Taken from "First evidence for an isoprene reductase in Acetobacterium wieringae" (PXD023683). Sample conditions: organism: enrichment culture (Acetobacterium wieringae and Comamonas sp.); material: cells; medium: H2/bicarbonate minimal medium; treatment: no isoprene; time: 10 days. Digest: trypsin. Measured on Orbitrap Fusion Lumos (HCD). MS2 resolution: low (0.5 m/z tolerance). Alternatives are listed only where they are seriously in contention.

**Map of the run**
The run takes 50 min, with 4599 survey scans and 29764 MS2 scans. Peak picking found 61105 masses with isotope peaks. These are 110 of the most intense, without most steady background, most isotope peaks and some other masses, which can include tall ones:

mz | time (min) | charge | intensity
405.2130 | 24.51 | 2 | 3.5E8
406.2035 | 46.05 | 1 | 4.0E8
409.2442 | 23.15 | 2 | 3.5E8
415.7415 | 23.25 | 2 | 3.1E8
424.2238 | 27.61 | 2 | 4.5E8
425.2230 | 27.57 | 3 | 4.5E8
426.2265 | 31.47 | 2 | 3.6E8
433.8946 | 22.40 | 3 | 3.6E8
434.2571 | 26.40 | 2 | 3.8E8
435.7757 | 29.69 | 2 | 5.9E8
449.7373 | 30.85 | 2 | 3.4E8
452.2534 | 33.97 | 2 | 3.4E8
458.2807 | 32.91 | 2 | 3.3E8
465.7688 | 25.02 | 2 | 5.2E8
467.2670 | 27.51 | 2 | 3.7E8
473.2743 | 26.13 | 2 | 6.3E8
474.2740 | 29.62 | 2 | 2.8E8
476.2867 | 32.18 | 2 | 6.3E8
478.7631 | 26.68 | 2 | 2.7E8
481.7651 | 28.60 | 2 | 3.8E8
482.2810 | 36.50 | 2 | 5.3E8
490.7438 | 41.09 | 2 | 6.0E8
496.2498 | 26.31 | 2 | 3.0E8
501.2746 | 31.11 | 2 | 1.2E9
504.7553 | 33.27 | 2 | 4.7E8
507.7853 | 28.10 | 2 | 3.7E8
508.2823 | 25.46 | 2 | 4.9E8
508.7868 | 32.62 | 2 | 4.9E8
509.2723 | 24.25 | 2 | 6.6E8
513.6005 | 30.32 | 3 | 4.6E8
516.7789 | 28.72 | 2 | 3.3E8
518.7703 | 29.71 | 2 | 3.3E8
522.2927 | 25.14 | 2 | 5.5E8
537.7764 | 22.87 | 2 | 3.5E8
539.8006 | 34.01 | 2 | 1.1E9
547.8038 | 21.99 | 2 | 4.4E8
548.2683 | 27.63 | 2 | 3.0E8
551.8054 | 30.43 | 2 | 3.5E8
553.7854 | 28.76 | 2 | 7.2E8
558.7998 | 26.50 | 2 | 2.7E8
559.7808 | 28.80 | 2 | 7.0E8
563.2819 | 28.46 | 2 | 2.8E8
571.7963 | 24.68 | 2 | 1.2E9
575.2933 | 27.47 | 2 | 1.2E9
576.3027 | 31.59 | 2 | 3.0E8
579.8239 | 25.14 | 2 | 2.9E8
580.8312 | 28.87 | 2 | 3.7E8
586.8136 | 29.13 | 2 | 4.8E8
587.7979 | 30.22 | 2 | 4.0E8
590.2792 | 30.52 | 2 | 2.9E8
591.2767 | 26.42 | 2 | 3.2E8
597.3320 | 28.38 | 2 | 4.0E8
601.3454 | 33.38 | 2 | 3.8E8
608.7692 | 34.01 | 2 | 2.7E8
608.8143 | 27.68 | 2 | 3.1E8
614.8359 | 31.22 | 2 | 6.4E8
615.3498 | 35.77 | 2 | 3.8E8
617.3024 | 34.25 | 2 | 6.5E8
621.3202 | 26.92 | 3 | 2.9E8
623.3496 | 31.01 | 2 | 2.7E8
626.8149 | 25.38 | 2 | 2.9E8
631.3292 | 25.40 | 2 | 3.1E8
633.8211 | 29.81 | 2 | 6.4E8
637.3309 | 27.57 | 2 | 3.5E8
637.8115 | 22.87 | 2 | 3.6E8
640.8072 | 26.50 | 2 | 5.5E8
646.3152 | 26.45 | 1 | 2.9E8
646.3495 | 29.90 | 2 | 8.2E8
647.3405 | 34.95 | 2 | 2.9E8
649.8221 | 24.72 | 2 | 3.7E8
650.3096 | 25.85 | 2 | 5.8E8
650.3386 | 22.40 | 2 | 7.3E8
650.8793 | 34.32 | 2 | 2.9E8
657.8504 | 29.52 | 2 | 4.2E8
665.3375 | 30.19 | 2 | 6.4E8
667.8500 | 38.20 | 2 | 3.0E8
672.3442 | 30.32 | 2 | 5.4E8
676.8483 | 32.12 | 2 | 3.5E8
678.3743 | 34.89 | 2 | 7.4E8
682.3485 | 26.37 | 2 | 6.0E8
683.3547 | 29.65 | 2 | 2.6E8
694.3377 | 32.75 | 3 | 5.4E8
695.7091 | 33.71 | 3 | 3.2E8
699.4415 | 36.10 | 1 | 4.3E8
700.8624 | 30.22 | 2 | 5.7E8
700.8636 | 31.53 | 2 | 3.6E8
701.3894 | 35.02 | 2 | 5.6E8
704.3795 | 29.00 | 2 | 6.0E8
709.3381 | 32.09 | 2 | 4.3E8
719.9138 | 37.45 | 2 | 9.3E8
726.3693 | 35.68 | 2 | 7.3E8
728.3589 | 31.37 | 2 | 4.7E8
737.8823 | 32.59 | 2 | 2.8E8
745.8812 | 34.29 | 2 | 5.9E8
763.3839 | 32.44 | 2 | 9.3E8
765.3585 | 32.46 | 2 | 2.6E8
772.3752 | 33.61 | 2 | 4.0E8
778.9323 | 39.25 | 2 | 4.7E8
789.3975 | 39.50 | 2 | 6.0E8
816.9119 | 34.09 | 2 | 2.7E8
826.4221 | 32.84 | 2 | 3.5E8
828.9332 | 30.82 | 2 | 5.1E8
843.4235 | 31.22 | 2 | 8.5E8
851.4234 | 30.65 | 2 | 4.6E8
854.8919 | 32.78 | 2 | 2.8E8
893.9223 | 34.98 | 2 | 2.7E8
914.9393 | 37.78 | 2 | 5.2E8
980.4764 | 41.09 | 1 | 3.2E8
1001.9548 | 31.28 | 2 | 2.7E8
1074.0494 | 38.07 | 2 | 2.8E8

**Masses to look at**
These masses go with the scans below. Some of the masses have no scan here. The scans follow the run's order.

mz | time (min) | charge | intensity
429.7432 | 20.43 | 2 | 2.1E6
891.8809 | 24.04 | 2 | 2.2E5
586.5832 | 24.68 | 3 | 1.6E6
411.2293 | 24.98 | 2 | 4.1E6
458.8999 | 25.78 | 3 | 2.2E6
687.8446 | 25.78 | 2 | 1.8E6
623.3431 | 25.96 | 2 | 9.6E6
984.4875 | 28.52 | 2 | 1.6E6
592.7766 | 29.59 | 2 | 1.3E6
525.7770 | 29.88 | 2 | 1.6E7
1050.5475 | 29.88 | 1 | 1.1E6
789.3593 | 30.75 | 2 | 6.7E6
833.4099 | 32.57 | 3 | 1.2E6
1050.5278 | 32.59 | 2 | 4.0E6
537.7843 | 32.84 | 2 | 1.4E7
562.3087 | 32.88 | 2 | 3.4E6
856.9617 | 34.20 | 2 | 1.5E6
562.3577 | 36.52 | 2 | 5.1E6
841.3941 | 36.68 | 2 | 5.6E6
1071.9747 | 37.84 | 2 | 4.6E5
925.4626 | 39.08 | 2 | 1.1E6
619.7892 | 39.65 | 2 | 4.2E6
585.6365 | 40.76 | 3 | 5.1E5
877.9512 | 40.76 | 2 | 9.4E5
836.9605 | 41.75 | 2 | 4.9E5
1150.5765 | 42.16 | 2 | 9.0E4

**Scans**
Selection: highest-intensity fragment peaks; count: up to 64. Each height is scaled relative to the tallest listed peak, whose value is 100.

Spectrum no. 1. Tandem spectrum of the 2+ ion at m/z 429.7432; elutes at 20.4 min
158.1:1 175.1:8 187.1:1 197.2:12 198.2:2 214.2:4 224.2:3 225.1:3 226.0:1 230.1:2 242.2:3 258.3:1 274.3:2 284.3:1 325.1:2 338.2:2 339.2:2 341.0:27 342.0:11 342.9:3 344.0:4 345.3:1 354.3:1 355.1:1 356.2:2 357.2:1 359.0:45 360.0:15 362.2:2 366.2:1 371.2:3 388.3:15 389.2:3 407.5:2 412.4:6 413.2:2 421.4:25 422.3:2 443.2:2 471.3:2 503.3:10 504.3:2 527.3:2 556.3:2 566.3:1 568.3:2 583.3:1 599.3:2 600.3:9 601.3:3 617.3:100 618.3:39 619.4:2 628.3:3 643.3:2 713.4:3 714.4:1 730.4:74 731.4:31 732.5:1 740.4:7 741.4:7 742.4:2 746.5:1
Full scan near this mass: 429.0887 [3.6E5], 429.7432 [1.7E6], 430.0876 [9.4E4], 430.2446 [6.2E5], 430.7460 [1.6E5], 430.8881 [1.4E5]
Best match: KINDNVR (firm, 99%)
Fragment ions:
617.3 y5
730.4 y6
618.3 y5 M+1
731.4 y6 M+1
388.3 y3
503.3 y4
600.3 y5-NH3
175.1 y1
214.2 a2
389.2 y3 M+1
242.2 b2
371.2 y3-NH3
601.3 y5-NH3 M+1
224.2 b2-H2O
713.4 y6-NH3
471.3 b4
599.3 y5-H2O
568.3 b5-NH3
504.3 y4 M+1
714.4 y6-NH3 M+1

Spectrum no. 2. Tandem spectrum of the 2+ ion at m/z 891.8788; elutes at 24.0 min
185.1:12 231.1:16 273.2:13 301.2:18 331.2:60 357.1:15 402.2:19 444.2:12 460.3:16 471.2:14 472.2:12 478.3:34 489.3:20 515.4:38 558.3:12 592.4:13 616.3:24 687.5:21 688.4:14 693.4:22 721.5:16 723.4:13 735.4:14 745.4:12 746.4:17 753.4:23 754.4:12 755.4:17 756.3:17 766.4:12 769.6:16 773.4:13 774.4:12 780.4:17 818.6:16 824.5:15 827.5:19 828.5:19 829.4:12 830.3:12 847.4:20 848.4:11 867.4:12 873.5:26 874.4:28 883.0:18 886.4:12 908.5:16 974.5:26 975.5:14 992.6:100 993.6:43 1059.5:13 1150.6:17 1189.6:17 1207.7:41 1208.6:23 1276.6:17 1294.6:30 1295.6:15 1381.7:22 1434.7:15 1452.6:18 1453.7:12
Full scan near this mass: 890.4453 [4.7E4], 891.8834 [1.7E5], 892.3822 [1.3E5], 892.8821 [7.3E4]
Best match: DDGNSSGGTPAAHTPSPSGA (firm, 99%)
Fragment ions:
992.6 y11
331.2 y4
993.6 y11 M+1
1207.7 y14
515.4 y6
1294.6 y15
974.5 y11-H2O
616.3 y7
1208.6 y14 M+1
753.4 y8
1381.7 y16
847.4 b19^2
489.3 b5
402.2 b4
1452.6 b16
883.0 parent-H2O^2
1150.6 y13
1189.6 y14-H2O
1276.6 y15-H2O
231.1 b2
1295.6 y15 M+1
1434.7 b16-H2O
824.5 y9
975.5 y11-H2O M+1
471.2 b5-H2O
735.4 y8-H2O
773.4 b9-H2O
754.4 y8 M+1
1453.7 b16 M+1
558.3 b6-H2O

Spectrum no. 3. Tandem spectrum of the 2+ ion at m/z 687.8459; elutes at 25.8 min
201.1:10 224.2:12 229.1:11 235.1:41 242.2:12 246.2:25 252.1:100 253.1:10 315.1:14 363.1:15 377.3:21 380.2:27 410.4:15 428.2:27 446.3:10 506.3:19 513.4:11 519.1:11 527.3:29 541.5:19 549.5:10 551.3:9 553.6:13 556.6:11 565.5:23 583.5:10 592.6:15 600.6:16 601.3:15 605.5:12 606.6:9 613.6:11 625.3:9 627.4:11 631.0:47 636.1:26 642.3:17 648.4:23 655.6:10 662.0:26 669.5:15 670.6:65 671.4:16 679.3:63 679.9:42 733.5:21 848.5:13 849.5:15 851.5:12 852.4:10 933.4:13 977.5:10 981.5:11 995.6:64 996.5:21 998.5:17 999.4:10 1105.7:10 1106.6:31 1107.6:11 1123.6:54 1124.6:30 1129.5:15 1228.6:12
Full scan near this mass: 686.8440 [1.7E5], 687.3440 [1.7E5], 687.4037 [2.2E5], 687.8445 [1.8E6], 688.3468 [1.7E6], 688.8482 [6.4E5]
Best match: NHQFDKVEMVK (firm, 99%)
Fragment ions:
252.1 b2
995.6 y8
679.3 parent-H2O^2
1123.6 y9
631.0 y10^2
235.1 b2-NH3
1106.6 y9-NH3
1124.6 y9 M+1
527.3 b4
380.2 b3
246.2 y2
565.5 b9^2
733.5 y6
377.3 y3
996.5 y8 M+1
506.3 y4
998.5 b8
642.3 b5
363.1 b3-NH3
1129.5 b9
848.5 y7
851.5 b7-H2O
605.5 y5
1228.6 b10
224.2 a2
1107.6 y9-NH3 M+1
981.5 b8-NH3
977.5 y8-H2O
999.4 b8 M+1
625.3 b5-NH3

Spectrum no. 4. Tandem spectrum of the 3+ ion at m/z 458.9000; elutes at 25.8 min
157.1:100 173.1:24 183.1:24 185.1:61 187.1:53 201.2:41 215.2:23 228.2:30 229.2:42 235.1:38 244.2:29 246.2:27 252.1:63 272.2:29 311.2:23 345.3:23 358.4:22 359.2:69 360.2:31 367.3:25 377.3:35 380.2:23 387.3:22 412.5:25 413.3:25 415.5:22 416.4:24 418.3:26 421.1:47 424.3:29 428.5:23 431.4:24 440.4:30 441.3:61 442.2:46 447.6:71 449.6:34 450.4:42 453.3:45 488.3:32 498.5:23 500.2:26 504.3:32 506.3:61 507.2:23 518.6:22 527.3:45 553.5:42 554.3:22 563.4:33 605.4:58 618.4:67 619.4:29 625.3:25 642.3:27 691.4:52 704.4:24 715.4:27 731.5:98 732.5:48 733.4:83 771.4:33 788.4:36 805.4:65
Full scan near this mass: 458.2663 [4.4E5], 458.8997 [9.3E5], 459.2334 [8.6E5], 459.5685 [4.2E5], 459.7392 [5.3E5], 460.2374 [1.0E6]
Same neutral mass as scan 3, at another charge and at about the same time. Shared peaks include that scan's b3, b4, b5, y2, y3, y4, y5 and y6.
Best match: NHQFDKVEMVK (firm, 99%)
Fragment ions:
733.4 y6
359.2 y3-H2O
252.1 b2
506.3 y4
605.4 y5
527.3 b4
377.3 y3
228.2 y2-H2O
642.3 b5
246.2 y2
367.3 y6^2
507.2 y4 M+1
498.5 y8^2
380.2 b3
358.4 y6-H2O^2

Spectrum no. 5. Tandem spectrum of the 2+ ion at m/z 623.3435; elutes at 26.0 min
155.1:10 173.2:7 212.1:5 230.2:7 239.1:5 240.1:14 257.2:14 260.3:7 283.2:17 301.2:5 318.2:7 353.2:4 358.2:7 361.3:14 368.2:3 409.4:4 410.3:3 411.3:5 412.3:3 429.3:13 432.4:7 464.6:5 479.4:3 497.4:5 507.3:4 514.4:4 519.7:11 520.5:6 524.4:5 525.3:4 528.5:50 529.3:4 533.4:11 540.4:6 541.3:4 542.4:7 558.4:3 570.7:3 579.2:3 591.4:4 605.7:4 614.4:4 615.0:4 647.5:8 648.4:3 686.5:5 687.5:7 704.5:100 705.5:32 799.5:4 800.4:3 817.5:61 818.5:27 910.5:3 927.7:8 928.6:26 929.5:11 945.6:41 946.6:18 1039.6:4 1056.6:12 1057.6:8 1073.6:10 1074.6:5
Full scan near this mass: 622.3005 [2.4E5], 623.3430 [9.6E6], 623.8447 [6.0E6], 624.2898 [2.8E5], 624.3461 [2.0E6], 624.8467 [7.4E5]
Best match: ATQQLGNTATLK (firm, 99%)
Fragment ions:
704.5 y7
817.5 y8
528.5 y10-H2O^2
945.6 y9
705.5 y7 M+1
818.5 y8 M+1
928.6 y9-NH3
946.6 y9 M+1
283.2 b3-H2O
361.3 y3
429.3 b4
1056.6 y10-NH3
929.5 y9-NH3 M+1
533.4 y5
155.1 b2-H2O
1073.6 y10
647.5 y6
1057.6 y10-NH3 M+1
927.7 y9-H2O
173.2 b2
542.4 b5
687.5 y7-NH3
432.4 y4
260.3 y2
301.2 b3
524.4 b5-H2O
686.5 y7-H2O
1074.6 y10 M+1
411.3 b4-H2O
409.4 y8^2
799.5 y8-H2O
614.4 parent-H2O^2
514.4 a5
648.4 y6 M+1

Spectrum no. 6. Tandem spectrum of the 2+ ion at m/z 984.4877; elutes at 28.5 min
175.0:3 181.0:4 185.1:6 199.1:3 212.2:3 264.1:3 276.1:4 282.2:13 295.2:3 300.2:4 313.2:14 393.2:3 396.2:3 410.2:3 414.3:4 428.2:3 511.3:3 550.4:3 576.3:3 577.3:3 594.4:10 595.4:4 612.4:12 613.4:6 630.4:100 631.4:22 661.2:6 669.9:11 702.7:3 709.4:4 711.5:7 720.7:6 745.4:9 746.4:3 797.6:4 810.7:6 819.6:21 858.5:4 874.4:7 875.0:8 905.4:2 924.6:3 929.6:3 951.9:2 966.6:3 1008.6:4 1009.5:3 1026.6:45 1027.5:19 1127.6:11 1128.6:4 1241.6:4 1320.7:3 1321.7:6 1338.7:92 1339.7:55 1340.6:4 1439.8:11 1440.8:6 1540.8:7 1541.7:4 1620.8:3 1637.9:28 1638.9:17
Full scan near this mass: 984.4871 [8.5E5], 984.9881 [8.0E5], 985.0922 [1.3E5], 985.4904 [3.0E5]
Best match: TTQPTTPNTPALDPQETR (firm, 99%)
Fragment ions:
630.4 y5 or b6
1338.7 y12
1339.7 y12 M+1
1026.6 y9
1637.9 y15
819.6 y15^2
1027.5 y9 M+1
1638.9 y15 M+1
313.2 b3-H2O
612.4 b6-H2O or y5-H2O
1127.6 y10
669.9 y12^2
1439.8 y13
745.4 y6
1540.8 y14
1440.8 y13 M+1
185.1 b2-H2O
1128.6 y10 M+1
1008.6 y9-H2O
709.4 b7-H2O
1241.6 y11
1541.7 y14 M+1
276.1 y2
858.5 y7
410.2 b4-H2O
511.3 b5-H2O
924.6 b9-H2O
746.4 y6 M+1
1620.8 y15-NH3
929.6 y8
428.2 b4

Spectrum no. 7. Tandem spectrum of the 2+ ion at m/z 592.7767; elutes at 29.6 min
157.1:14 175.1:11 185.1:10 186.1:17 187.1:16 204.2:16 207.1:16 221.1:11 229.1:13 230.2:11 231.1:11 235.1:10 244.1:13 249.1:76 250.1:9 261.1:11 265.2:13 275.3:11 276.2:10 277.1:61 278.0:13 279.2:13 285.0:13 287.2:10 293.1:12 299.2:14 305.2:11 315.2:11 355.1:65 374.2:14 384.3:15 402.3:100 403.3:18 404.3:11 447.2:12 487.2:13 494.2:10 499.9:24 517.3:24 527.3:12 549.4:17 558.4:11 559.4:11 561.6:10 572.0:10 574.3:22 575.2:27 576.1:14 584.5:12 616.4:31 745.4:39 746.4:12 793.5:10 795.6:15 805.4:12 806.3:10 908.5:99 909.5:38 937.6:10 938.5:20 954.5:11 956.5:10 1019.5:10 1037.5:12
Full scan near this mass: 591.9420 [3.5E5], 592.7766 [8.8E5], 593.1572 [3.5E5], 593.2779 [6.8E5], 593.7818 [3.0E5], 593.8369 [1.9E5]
Best match: FEYEVDPTGK (firm, 99%)
Fragment ions:
402.3 y4
908.5 y8
249.1 a2
277.1 b2
745.4 y7
909.5 y8 M+1
616.4 y6
517.3 y5
403.3 y4 M+1
186.1 y2-H2O
204.2 y2
746.4 y7 M+1
1037.5 y9
305.2 y3
287.2 y3-H2O
1019.5 y9-H2O

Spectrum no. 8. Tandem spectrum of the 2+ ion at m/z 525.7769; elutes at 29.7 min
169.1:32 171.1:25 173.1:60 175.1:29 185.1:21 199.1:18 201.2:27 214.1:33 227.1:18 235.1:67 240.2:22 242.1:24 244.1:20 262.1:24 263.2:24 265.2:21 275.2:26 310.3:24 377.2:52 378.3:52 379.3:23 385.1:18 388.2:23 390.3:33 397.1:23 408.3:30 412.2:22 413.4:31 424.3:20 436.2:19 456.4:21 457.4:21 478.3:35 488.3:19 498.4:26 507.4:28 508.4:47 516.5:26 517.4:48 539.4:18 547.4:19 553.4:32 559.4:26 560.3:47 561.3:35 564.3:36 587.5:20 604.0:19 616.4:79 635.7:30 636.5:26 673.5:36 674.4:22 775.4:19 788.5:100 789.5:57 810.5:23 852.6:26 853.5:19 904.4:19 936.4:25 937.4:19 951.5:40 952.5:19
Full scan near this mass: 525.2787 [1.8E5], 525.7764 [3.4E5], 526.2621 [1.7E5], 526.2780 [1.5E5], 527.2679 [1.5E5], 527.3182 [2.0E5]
Best match: VYDIGIDQK (firm, 99%)
Fragment ions:
788.5 y7
235.1 a2
789.5 y7 M+1
560.3 y5
951.5 y8
673.5 y6
390.3 y3
275.2 y2
263.2 b2
952.5 y8 M+1
904.4 b8

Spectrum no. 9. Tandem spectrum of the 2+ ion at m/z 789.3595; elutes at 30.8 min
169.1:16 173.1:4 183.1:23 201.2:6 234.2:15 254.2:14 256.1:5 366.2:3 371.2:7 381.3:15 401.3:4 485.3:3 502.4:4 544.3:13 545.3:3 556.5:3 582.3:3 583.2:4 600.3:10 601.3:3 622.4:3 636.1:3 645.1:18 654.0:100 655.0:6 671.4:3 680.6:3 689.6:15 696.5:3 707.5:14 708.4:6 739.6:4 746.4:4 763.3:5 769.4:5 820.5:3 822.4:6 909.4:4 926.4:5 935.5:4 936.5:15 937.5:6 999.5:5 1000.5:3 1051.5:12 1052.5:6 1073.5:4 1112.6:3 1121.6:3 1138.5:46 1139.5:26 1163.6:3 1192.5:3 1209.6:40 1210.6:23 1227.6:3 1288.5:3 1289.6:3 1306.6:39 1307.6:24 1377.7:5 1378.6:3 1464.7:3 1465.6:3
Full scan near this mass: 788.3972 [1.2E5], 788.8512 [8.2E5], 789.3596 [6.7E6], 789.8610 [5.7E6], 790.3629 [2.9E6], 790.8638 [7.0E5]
Best match: LSAPASDNDYYFSK (firm, 99%)
Fragment ions:
654.0 y11^2
1138.5 y9
1209.6 y10
1306.6 y11
1139.5 y9 M+1
1307.6 y11 M+1
1210.6 y10 M+1
183.1 b2-H2O
645.1 y11-H2O^2
381.3 y3
689.6 y12^2
936.5 y7
234.2 y2
707.5 y5
254.2 b3-H2O
544.3 y4
1051.5 y8
937.5 y7 M+1
201.2 b2
1052.5 y8 M+1
822.4 y6
708.4 y5 M+1
1377.7 y12
173.1 a2
1464.7 y13
1289.6 y11-NH3
1378.6 y12 M+1
1288.5 y11-H2O
1465.6 y13 M+1
545.3 y4 M+1
1192.5 y10-NH3
1121.6 y9-NH3

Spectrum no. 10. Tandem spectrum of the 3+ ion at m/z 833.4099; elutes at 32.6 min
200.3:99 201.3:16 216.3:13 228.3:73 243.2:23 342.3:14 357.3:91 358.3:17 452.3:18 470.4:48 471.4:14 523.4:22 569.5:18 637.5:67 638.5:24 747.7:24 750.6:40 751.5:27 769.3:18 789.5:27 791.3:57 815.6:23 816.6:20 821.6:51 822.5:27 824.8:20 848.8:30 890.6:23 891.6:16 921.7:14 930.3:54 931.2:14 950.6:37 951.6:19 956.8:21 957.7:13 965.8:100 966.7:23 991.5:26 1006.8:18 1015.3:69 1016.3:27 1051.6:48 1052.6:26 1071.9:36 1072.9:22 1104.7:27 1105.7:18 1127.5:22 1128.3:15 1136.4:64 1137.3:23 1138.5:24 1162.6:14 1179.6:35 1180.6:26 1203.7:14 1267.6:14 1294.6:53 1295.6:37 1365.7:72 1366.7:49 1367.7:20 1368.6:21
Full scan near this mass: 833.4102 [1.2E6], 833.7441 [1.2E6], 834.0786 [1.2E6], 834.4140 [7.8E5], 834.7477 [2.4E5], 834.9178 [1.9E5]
Best match: NIELVAYDSKADQTEAINAYNR (firm, 99%)
Fragment ions:
965.8 y17^2
200.3 a2
357.3 b3
228.3 b2
1365.7 y12
1015.3 y18^2
637.5 y5
1136.4 y20^2
791.3 y14^2
930.3 y16^2
1294.6 y11
821.6 y7
1366.7 y12 M+1
470.4 b4
1051.6 y9
750.6 y6
950.6 y8
1295.6 y11 M+1
1071.9 y19^2
1179.6 y10
848.8 y15^2
822.5 y7 M+1
1052.6 y9 M+1
1180.6 y10 M+1
747.7 y13^2
638.5 y5 M+1
890.6 a8
523.4 y4
951.6 y8 M+1
452.3 y3
569.5 b5
358.3 b3 M+1
1162.6 b21^2 or y10-NH3
471.4 b4 M+1

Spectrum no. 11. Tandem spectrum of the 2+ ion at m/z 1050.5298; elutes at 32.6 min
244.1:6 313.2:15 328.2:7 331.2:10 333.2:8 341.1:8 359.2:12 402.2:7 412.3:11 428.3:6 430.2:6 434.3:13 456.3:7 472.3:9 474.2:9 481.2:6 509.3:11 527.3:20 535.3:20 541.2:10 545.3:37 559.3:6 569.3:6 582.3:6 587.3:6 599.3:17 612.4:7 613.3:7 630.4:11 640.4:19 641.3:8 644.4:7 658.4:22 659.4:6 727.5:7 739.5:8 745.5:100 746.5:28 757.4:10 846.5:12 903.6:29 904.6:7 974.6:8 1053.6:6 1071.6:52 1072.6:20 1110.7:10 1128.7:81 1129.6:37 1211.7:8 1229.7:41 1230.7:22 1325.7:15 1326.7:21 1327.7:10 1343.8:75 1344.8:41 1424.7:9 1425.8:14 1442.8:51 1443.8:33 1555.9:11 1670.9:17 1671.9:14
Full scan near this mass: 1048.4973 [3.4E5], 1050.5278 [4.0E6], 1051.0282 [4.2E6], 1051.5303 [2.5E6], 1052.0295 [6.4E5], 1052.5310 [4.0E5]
Best match: ADGSVDIVNTGPAGTPLTTADK (firm, 99%)
Fragment ions:
745.5 y7
1128.7 y12
1343.8 y14
1071.6 y11
1442.8 y15
1344.8 y14 M+1
1229.7 y13
1129.6 y12 M+1
545.3 b6
1443.8 y15 M+1
903.6 y9
746.5 y7 M+1
1230.7 y13 M+1
658.4 b7
1326.7 y14-NH3
535.3 y5
1072.6 y11 M+1
527.3 b6-H2O
640.4 b7-H2O
1670.9 y17
1325.7 y14-H2O
313.2 b4-H2O
1425.8 y15-NH3
1671.9 y17 M+1
434.3 y4
846.5 y8
630.4 a7 or y6-H2O
1555.9 y16
412.3 b5-H2O
757.4 b8
1110.7 y12-H2O
331.2 b4
1327.7 y14-NH3 M+1
1424.7 a16 or y15-H2O
739.5 b8-H2O
333.2 y3
1211.7 y13-H2O
974.6 y10
904.6 y9 M+1
727.5 y7-H2O
402.2 a5
659.4 b7 M+1
1053.6 y11-H2O
430.2 b5
244.1 b3

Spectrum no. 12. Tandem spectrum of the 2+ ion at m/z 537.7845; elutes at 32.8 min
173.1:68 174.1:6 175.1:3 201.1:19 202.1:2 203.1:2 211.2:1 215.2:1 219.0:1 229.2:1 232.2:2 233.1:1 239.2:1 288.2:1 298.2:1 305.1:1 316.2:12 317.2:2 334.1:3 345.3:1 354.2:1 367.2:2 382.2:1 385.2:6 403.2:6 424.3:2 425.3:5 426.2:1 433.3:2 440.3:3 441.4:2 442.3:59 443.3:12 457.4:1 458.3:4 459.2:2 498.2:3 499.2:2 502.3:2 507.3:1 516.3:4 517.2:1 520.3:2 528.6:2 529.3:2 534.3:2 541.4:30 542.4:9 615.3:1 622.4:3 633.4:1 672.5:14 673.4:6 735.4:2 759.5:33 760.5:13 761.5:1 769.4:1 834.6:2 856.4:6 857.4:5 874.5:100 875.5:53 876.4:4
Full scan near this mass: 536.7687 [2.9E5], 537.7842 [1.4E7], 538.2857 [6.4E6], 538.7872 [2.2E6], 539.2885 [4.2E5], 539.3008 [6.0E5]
Best match: SIDSMVPIGR (firm, 99%)
Fragment ions:
874.5 y8
173.1 a2
442.3 y4
875.5 y8 M+1
759.5 y7
541.4 y5
201.1 b2
672.5 y6
760.5 y7 M+1
443.3 y4 M+1
316.2 b3
542.4 y5 M+1
403.2 b4
673.4 y6 M+1
385.2 b4-H2O
856.4 y8-H2O
425.3 y4-NH3
516.3 b5-H2O
175.1 y1
534.3 b5
232.2 y2
426.2 y4-NH3 M+1
517.2 b5-H2O M+1

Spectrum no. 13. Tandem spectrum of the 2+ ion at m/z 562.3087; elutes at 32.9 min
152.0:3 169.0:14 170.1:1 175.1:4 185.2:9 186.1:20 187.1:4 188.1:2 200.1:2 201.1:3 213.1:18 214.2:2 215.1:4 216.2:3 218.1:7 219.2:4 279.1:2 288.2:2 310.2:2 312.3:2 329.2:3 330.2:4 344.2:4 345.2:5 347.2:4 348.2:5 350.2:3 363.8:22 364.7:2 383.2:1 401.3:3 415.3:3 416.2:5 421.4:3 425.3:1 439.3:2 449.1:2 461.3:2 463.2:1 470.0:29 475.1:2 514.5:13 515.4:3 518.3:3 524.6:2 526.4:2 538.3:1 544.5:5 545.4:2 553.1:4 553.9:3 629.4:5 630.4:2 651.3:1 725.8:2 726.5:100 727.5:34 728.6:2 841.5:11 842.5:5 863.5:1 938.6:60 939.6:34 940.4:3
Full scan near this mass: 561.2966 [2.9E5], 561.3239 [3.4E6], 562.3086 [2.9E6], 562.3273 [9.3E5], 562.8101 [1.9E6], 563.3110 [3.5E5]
Best match: GQPDPDLLIR (firm, 99%)
Fragment ions:
726.5 y6
938.6 y8
939.6 y8 M+1
727.5 y6 M+1
470.0 y8^2
363.8 y6^2
186.1 b2
169.0 b2-NH3
514.5 y4
841.5 y7
842.5 y7 M+1
629.4 y5
175.1 y1
401.3 y3
515.4 y4 M+1
421.4 y7^2
288.2 y2
630.4 y5 M+1

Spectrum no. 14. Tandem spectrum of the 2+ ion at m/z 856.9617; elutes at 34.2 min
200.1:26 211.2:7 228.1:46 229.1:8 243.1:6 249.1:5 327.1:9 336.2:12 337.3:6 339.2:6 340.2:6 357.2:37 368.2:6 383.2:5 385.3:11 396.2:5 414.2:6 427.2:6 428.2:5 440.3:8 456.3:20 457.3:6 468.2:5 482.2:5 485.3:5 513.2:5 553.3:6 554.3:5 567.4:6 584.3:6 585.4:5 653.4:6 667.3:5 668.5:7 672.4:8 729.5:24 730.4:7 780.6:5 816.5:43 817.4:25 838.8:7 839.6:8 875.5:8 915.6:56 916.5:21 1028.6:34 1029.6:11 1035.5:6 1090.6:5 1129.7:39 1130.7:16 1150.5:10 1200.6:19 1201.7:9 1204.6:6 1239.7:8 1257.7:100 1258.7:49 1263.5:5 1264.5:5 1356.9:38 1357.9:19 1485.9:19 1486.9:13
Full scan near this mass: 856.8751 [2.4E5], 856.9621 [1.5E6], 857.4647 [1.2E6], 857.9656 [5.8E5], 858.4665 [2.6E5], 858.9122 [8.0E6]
Best match: NLEVGATIVSGSEAPIR (firm, 99%)
Fragment ions:
1257.7 y13
915.6 y9
1258.7 y13 M+1
228.1 b2
816.5 y8
1129.7 y11
1356.9 y14
357.2 b3
1028.6 y10
200.1 a2
817.4 y8 M+1
729.5 y7
916.5 y9 M+1
456.3 b4 or y4
1200.6 y12
1485.9 y15
1357.9 y14 M+1
1130.7 y11 M+1
1486.9 y15 M+1
1029.6 y10 M+1
385.3 y3
1201.7 y12 M+1
1239.7 b13-H2O or y13-H2O
672.4 y6
668.5 b7-NH3
211.2 b2-NH3
730.4 y7 M+1
368.2 y3-NH3
339.2 b3-H2O
584.3 b6
667.3 b7-H2O
513.2 b5
485.3 a5
780.6 b8-H2O
585.4 y5

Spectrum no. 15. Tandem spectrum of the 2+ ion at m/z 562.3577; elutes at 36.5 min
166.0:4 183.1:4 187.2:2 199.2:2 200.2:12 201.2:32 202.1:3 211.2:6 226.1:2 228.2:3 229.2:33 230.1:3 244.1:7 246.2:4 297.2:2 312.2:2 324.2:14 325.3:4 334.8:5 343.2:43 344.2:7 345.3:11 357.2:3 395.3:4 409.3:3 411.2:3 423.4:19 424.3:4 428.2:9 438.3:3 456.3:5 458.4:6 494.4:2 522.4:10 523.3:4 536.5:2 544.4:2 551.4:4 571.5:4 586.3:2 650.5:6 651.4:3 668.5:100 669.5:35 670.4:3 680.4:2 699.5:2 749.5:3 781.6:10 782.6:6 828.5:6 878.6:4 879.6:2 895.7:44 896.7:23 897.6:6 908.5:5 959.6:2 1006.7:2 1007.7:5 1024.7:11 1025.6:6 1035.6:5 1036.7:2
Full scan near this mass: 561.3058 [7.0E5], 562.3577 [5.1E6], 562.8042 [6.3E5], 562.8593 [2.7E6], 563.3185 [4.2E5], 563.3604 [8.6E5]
Best match: VENIPLIVVK (firm, 99%)
Fragment ions:
668.5 y6
895.7 y8
343.2 b3
669.5 y6 M+1
229.2 b2
201.2 a2
896.7 y8 M+1
1024.7 y9
345.3 y3
781.6 y7
428.2 a4
458.4 y4
211.2 b2-H2O
782.6 y7 M+1
1025.6 y9 M+1
650.5 y6-H2O
334.8 y6^2
1007.7 y9-NH3
456.3 b4
246.2 y2
878.6 b8
571.5 y5
228.2 y2-H2O
438.3 b4-H2O
959.6 b9-H2O
1006.7 y9-H2O
879.6 b8 M+1

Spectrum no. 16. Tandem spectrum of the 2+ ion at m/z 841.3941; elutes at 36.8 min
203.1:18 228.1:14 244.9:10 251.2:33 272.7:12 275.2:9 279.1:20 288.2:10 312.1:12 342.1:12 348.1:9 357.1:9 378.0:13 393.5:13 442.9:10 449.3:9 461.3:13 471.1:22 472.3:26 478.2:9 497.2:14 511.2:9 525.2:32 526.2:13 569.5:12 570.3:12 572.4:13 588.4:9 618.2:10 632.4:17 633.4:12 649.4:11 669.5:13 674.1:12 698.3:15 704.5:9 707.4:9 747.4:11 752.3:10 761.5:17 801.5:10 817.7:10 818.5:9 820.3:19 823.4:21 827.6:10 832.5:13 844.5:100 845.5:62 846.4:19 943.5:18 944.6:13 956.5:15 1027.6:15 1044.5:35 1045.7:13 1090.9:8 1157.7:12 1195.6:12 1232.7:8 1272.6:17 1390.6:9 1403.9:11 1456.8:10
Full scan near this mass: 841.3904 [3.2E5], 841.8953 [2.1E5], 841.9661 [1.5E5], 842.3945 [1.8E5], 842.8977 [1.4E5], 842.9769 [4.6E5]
Best match: FMMDITVPDEEVQK (firm, 99%)
Fragment ions:
844.5 y7
845.5 y7 M+1
1044.5 y9
251.2 a2
525.2 b4
472.3 y8^2
279.1 b2
820.3 b7-H2O
943.5 y8
1272.6 y11
632.4 y5
497.2 a4
944.6 y8 M+1
1045.7 y9 M+1
526.2 b4 M+1
832.5 parent-H2O^2
1157.7 y10
747.4 y6
275.2 y2

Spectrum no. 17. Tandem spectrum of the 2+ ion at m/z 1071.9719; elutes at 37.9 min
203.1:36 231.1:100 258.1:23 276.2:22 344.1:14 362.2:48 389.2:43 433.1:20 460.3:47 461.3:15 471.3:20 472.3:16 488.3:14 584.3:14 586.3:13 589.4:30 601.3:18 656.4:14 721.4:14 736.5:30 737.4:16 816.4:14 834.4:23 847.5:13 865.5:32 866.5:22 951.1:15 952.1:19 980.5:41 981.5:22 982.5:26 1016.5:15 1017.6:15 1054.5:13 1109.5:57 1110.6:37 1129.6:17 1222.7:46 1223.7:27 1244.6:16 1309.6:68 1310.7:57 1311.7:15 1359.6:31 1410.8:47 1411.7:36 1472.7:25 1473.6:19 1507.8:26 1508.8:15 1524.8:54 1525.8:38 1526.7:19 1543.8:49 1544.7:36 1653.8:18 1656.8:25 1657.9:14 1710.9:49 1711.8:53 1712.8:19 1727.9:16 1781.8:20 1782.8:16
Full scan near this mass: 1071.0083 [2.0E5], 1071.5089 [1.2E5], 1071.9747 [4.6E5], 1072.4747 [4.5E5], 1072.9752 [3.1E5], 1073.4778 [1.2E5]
Best match: TEMAGENTSLEDEFEALEK (firm, 99%)
Fragment ions:
231.1 b2
1309.6 y11
1310.7 y11 M+1
1109.5 y9
1524.8 y13
1711.8 y15 M+1
1710.9 y15
362.2 b3
1410.8 y12
460.3 y4
1222.7 y10
389.2 y3
980.5 y8
1525.8 y13 M+1
1110.6 y9 M+1
1411.7 y12 M+1
203.1 a2
865.5 y7
736.5 y6
589.4 y5
1223.7 y10 M+1
1507.8 y13-NH3
834.4 b8
866.5 y7 M+1
276.2 y2
981.5 y8 M+1
1781.8 y16
433.1 b4
601.3 b6-H2O
1653.8 y14
737.4 y6 M+1
1782.8 y16 M+1
1508.8 y13-NH3 M+1
461.3 y4 M+1
1016.5 b10-H2O
344.1 b3-H2O
816.4 b8-H2O
847.5 y7-H2O

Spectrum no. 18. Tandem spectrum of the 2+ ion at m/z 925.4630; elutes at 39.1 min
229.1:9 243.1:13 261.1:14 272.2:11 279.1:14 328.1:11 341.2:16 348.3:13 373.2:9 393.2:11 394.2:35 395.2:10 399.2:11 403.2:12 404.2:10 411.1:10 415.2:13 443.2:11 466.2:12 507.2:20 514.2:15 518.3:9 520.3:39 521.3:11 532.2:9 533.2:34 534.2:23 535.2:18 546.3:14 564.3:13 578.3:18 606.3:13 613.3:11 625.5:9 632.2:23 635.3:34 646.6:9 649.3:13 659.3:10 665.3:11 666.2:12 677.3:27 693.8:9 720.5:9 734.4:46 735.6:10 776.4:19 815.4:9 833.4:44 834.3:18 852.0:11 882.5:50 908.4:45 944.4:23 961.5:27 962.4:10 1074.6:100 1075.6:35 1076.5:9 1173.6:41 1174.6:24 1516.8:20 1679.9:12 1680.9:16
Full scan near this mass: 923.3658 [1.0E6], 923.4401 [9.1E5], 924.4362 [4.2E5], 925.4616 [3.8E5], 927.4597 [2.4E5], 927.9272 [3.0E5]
Best match: AVYDDLVIQVVDGDSNK (firm, 99%)
Fragment ions:
1074.6 y10
734.4 y7
833.4 y8
1173.6 y11
520.3 y5
1075.6 y10 M+1
635.3 y6
961.5 y9
677.3 b6
1174.6 y11 M+1
944.4 y9-NH3
1516.8 y14
776.4 b7
834.3 y8 M+1
546.3 b5-H2O
261.1 y2
564.3 b5
649.3 a6
243.1 y2-H2O
348.3 y3
1679.9 y15
521.3 y5 M+1
962.4 y9 M+1
659.3 b6-H2O
815.4 y8-H2O

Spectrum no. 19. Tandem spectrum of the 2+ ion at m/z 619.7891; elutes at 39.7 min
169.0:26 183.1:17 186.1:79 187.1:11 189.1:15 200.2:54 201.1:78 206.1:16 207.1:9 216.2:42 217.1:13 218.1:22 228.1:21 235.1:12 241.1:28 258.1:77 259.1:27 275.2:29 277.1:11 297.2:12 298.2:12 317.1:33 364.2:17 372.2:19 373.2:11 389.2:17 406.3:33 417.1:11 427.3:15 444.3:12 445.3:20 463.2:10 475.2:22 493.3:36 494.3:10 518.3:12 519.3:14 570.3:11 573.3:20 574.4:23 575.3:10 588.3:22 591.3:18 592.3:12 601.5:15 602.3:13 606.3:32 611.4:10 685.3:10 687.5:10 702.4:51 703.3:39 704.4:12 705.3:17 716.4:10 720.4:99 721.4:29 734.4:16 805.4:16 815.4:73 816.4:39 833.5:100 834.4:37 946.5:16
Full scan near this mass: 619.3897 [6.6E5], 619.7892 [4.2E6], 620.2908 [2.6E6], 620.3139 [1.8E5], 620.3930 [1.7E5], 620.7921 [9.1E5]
Best match: QVSFEELMGQA (good, 95%)
Fragment ions:
833.5 b7
720.4 b6
201.1 y2-NH3
258.1 y3-NH3
815.4 b7-H2O
200.2 a2
702.4 b6-H2O
816.4 b7-H2O M+1
834.4 b7 M+1
406.3 y4
721.4 b6 M+1
275.2 y3
574.4 b5-NH3
218.1 y2
228.1 b2
573.3 b5-H2O
445.3 b4-NH3
591.3 b5
389.2 y4-NH3
946.5 b8-H2O
519.3 y5
298.2 b3-NH3
444.3 b4-H2O
297.2 b3-H2O
575.3 b5-NH3 M+1

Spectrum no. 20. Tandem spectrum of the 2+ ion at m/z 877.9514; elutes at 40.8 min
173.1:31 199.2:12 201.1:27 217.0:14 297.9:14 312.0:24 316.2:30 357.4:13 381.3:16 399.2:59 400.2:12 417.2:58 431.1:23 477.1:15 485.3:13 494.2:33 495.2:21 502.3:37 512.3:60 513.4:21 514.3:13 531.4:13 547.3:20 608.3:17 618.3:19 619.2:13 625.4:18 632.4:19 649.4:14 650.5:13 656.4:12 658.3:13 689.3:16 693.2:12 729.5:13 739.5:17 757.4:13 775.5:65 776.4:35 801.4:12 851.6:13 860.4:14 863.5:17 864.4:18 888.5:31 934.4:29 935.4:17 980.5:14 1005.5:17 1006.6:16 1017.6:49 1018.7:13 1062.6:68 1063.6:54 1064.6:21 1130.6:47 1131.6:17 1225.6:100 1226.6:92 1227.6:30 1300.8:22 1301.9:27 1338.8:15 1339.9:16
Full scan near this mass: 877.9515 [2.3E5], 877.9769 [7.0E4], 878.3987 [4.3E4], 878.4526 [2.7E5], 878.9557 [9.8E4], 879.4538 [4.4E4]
Best match: SLDTIYGAADVFANAVK (firm, 99%)
Fragment ions:
1225.6 y12
1226.6 y12 M+1
1062.6 y11
512.3 b5-H2O
399.2 b4-H2O
417.2 b4
1063.6 y11 M+1
502.3 y5
173.1 a2
316.2 b3
934.4 y9
201.1 b2
513.4 b5-H2O M+1
632.4 y6-NH3
864.4 a9
1005.5 y10
863.5 y8
935.4 y9 M+1
1338.8 y13
649.4 y6
485.3 y5-NH3
400.2 b4-H2O M+1

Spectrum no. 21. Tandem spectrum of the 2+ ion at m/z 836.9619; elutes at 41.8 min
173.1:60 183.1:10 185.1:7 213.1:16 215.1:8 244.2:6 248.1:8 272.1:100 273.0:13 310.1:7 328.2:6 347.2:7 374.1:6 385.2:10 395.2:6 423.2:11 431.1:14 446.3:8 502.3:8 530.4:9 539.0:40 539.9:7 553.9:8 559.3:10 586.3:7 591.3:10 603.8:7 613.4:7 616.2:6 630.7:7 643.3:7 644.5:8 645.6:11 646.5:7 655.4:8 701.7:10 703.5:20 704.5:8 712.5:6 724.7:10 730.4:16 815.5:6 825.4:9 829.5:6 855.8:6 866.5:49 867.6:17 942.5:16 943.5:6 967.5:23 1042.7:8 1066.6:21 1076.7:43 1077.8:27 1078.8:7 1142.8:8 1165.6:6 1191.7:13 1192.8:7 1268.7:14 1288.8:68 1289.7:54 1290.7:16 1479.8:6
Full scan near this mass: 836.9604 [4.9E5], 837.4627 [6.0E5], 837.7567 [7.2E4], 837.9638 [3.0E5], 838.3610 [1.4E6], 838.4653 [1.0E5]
Best match: (+43.01)-EVLPDPIYGSIVVTK (good, 90%)
Fragment ions:
272.1 b2
1288.8 y12
173.1 b1
1289.7 y12 M+1
866.5 y8
1076.7 y10
539.0 y10^2
1077.8 y10 M+1
703.5 y7
867.6 y8 M+1
942.5 a8
1191.7 y11
385.2 b3
701.7 y13^2
559.3 y5
446.3 y4
704.5 y7 M+1
248.1 y2
1192.8 y11 M+1
347.2 y3
646.5 y6
244.2 a2

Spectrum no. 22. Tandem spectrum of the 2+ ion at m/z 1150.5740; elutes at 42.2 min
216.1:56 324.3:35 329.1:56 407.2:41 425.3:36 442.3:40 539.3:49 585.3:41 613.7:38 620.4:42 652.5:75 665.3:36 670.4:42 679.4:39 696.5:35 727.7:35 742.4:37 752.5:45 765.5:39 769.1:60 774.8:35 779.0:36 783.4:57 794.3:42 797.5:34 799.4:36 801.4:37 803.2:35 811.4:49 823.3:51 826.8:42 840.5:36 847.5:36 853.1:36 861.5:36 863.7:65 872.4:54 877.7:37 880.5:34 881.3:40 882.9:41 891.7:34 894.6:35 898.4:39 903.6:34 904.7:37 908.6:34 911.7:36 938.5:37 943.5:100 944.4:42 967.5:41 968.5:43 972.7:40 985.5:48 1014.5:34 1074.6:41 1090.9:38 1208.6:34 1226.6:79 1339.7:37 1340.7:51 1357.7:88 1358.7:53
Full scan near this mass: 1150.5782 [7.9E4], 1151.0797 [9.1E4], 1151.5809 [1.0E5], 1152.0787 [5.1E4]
Best match: LAGLGQNDESLQMPIITNISGE (good, 90%)
Fragment ions:
943.5 y9
1357.7 b13
1226.6 b12
1358.7 b13 M+1
985.5 b10
968.5 b10-NH3
620.4 y6
944.4 y9 M+1
1074.6 y10
967.5 b10-H2O
898.4 b9
880.5 b9-H2O
1208.6 b12-H2O

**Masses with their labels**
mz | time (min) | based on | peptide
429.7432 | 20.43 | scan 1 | KINDNVR
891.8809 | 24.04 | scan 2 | DDGNSSGGTPAAHTPSPSGA
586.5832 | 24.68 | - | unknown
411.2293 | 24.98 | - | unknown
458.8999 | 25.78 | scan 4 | NHQFDKVEMVK
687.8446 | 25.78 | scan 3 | NHQFDKVEMVK
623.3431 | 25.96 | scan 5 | ATQQLGNTATLK
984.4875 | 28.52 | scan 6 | TTQPTTPNTPALDPQETR
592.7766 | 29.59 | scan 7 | FEYEVDPTGK
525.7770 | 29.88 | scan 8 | VYDIGIDQK
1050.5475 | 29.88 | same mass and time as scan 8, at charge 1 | VYDIGIDQK
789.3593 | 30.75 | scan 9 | LSAPASDNDYYFSK
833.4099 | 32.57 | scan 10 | NIELVAYDSKADQTEAINAYNR
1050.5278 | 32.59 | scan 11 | ADGSVDIVNTGPAGTPLTTADK
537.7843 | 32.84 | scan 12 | SIDSMVPIGR
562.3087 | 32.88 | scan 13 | GQPDPDLLIR
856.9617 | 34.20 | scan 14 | NLEVGATIVSGSEAPIR
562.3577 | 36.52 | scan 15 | VENIPLIVVK
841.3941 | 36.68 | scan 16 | FMMDITVPDEEVQK
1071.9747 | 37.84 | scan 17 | TEMAGENTSLEDEFEALEK
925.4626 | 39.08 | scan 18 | AVYDDLVIQVVDGDSNK
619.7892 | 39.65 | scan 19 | QVSFEELMGQA
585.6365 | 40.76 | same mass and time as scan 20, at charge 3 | SLDTIYGAADVFANAVK
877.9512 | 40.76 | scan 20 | SLDTIYGAADVFANAVK
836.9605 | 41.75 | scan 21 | (+43.01)-EVLPDPIYGSIVVTK
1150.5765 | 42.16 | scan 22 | LAGLGQNDESLQMPIITNISGE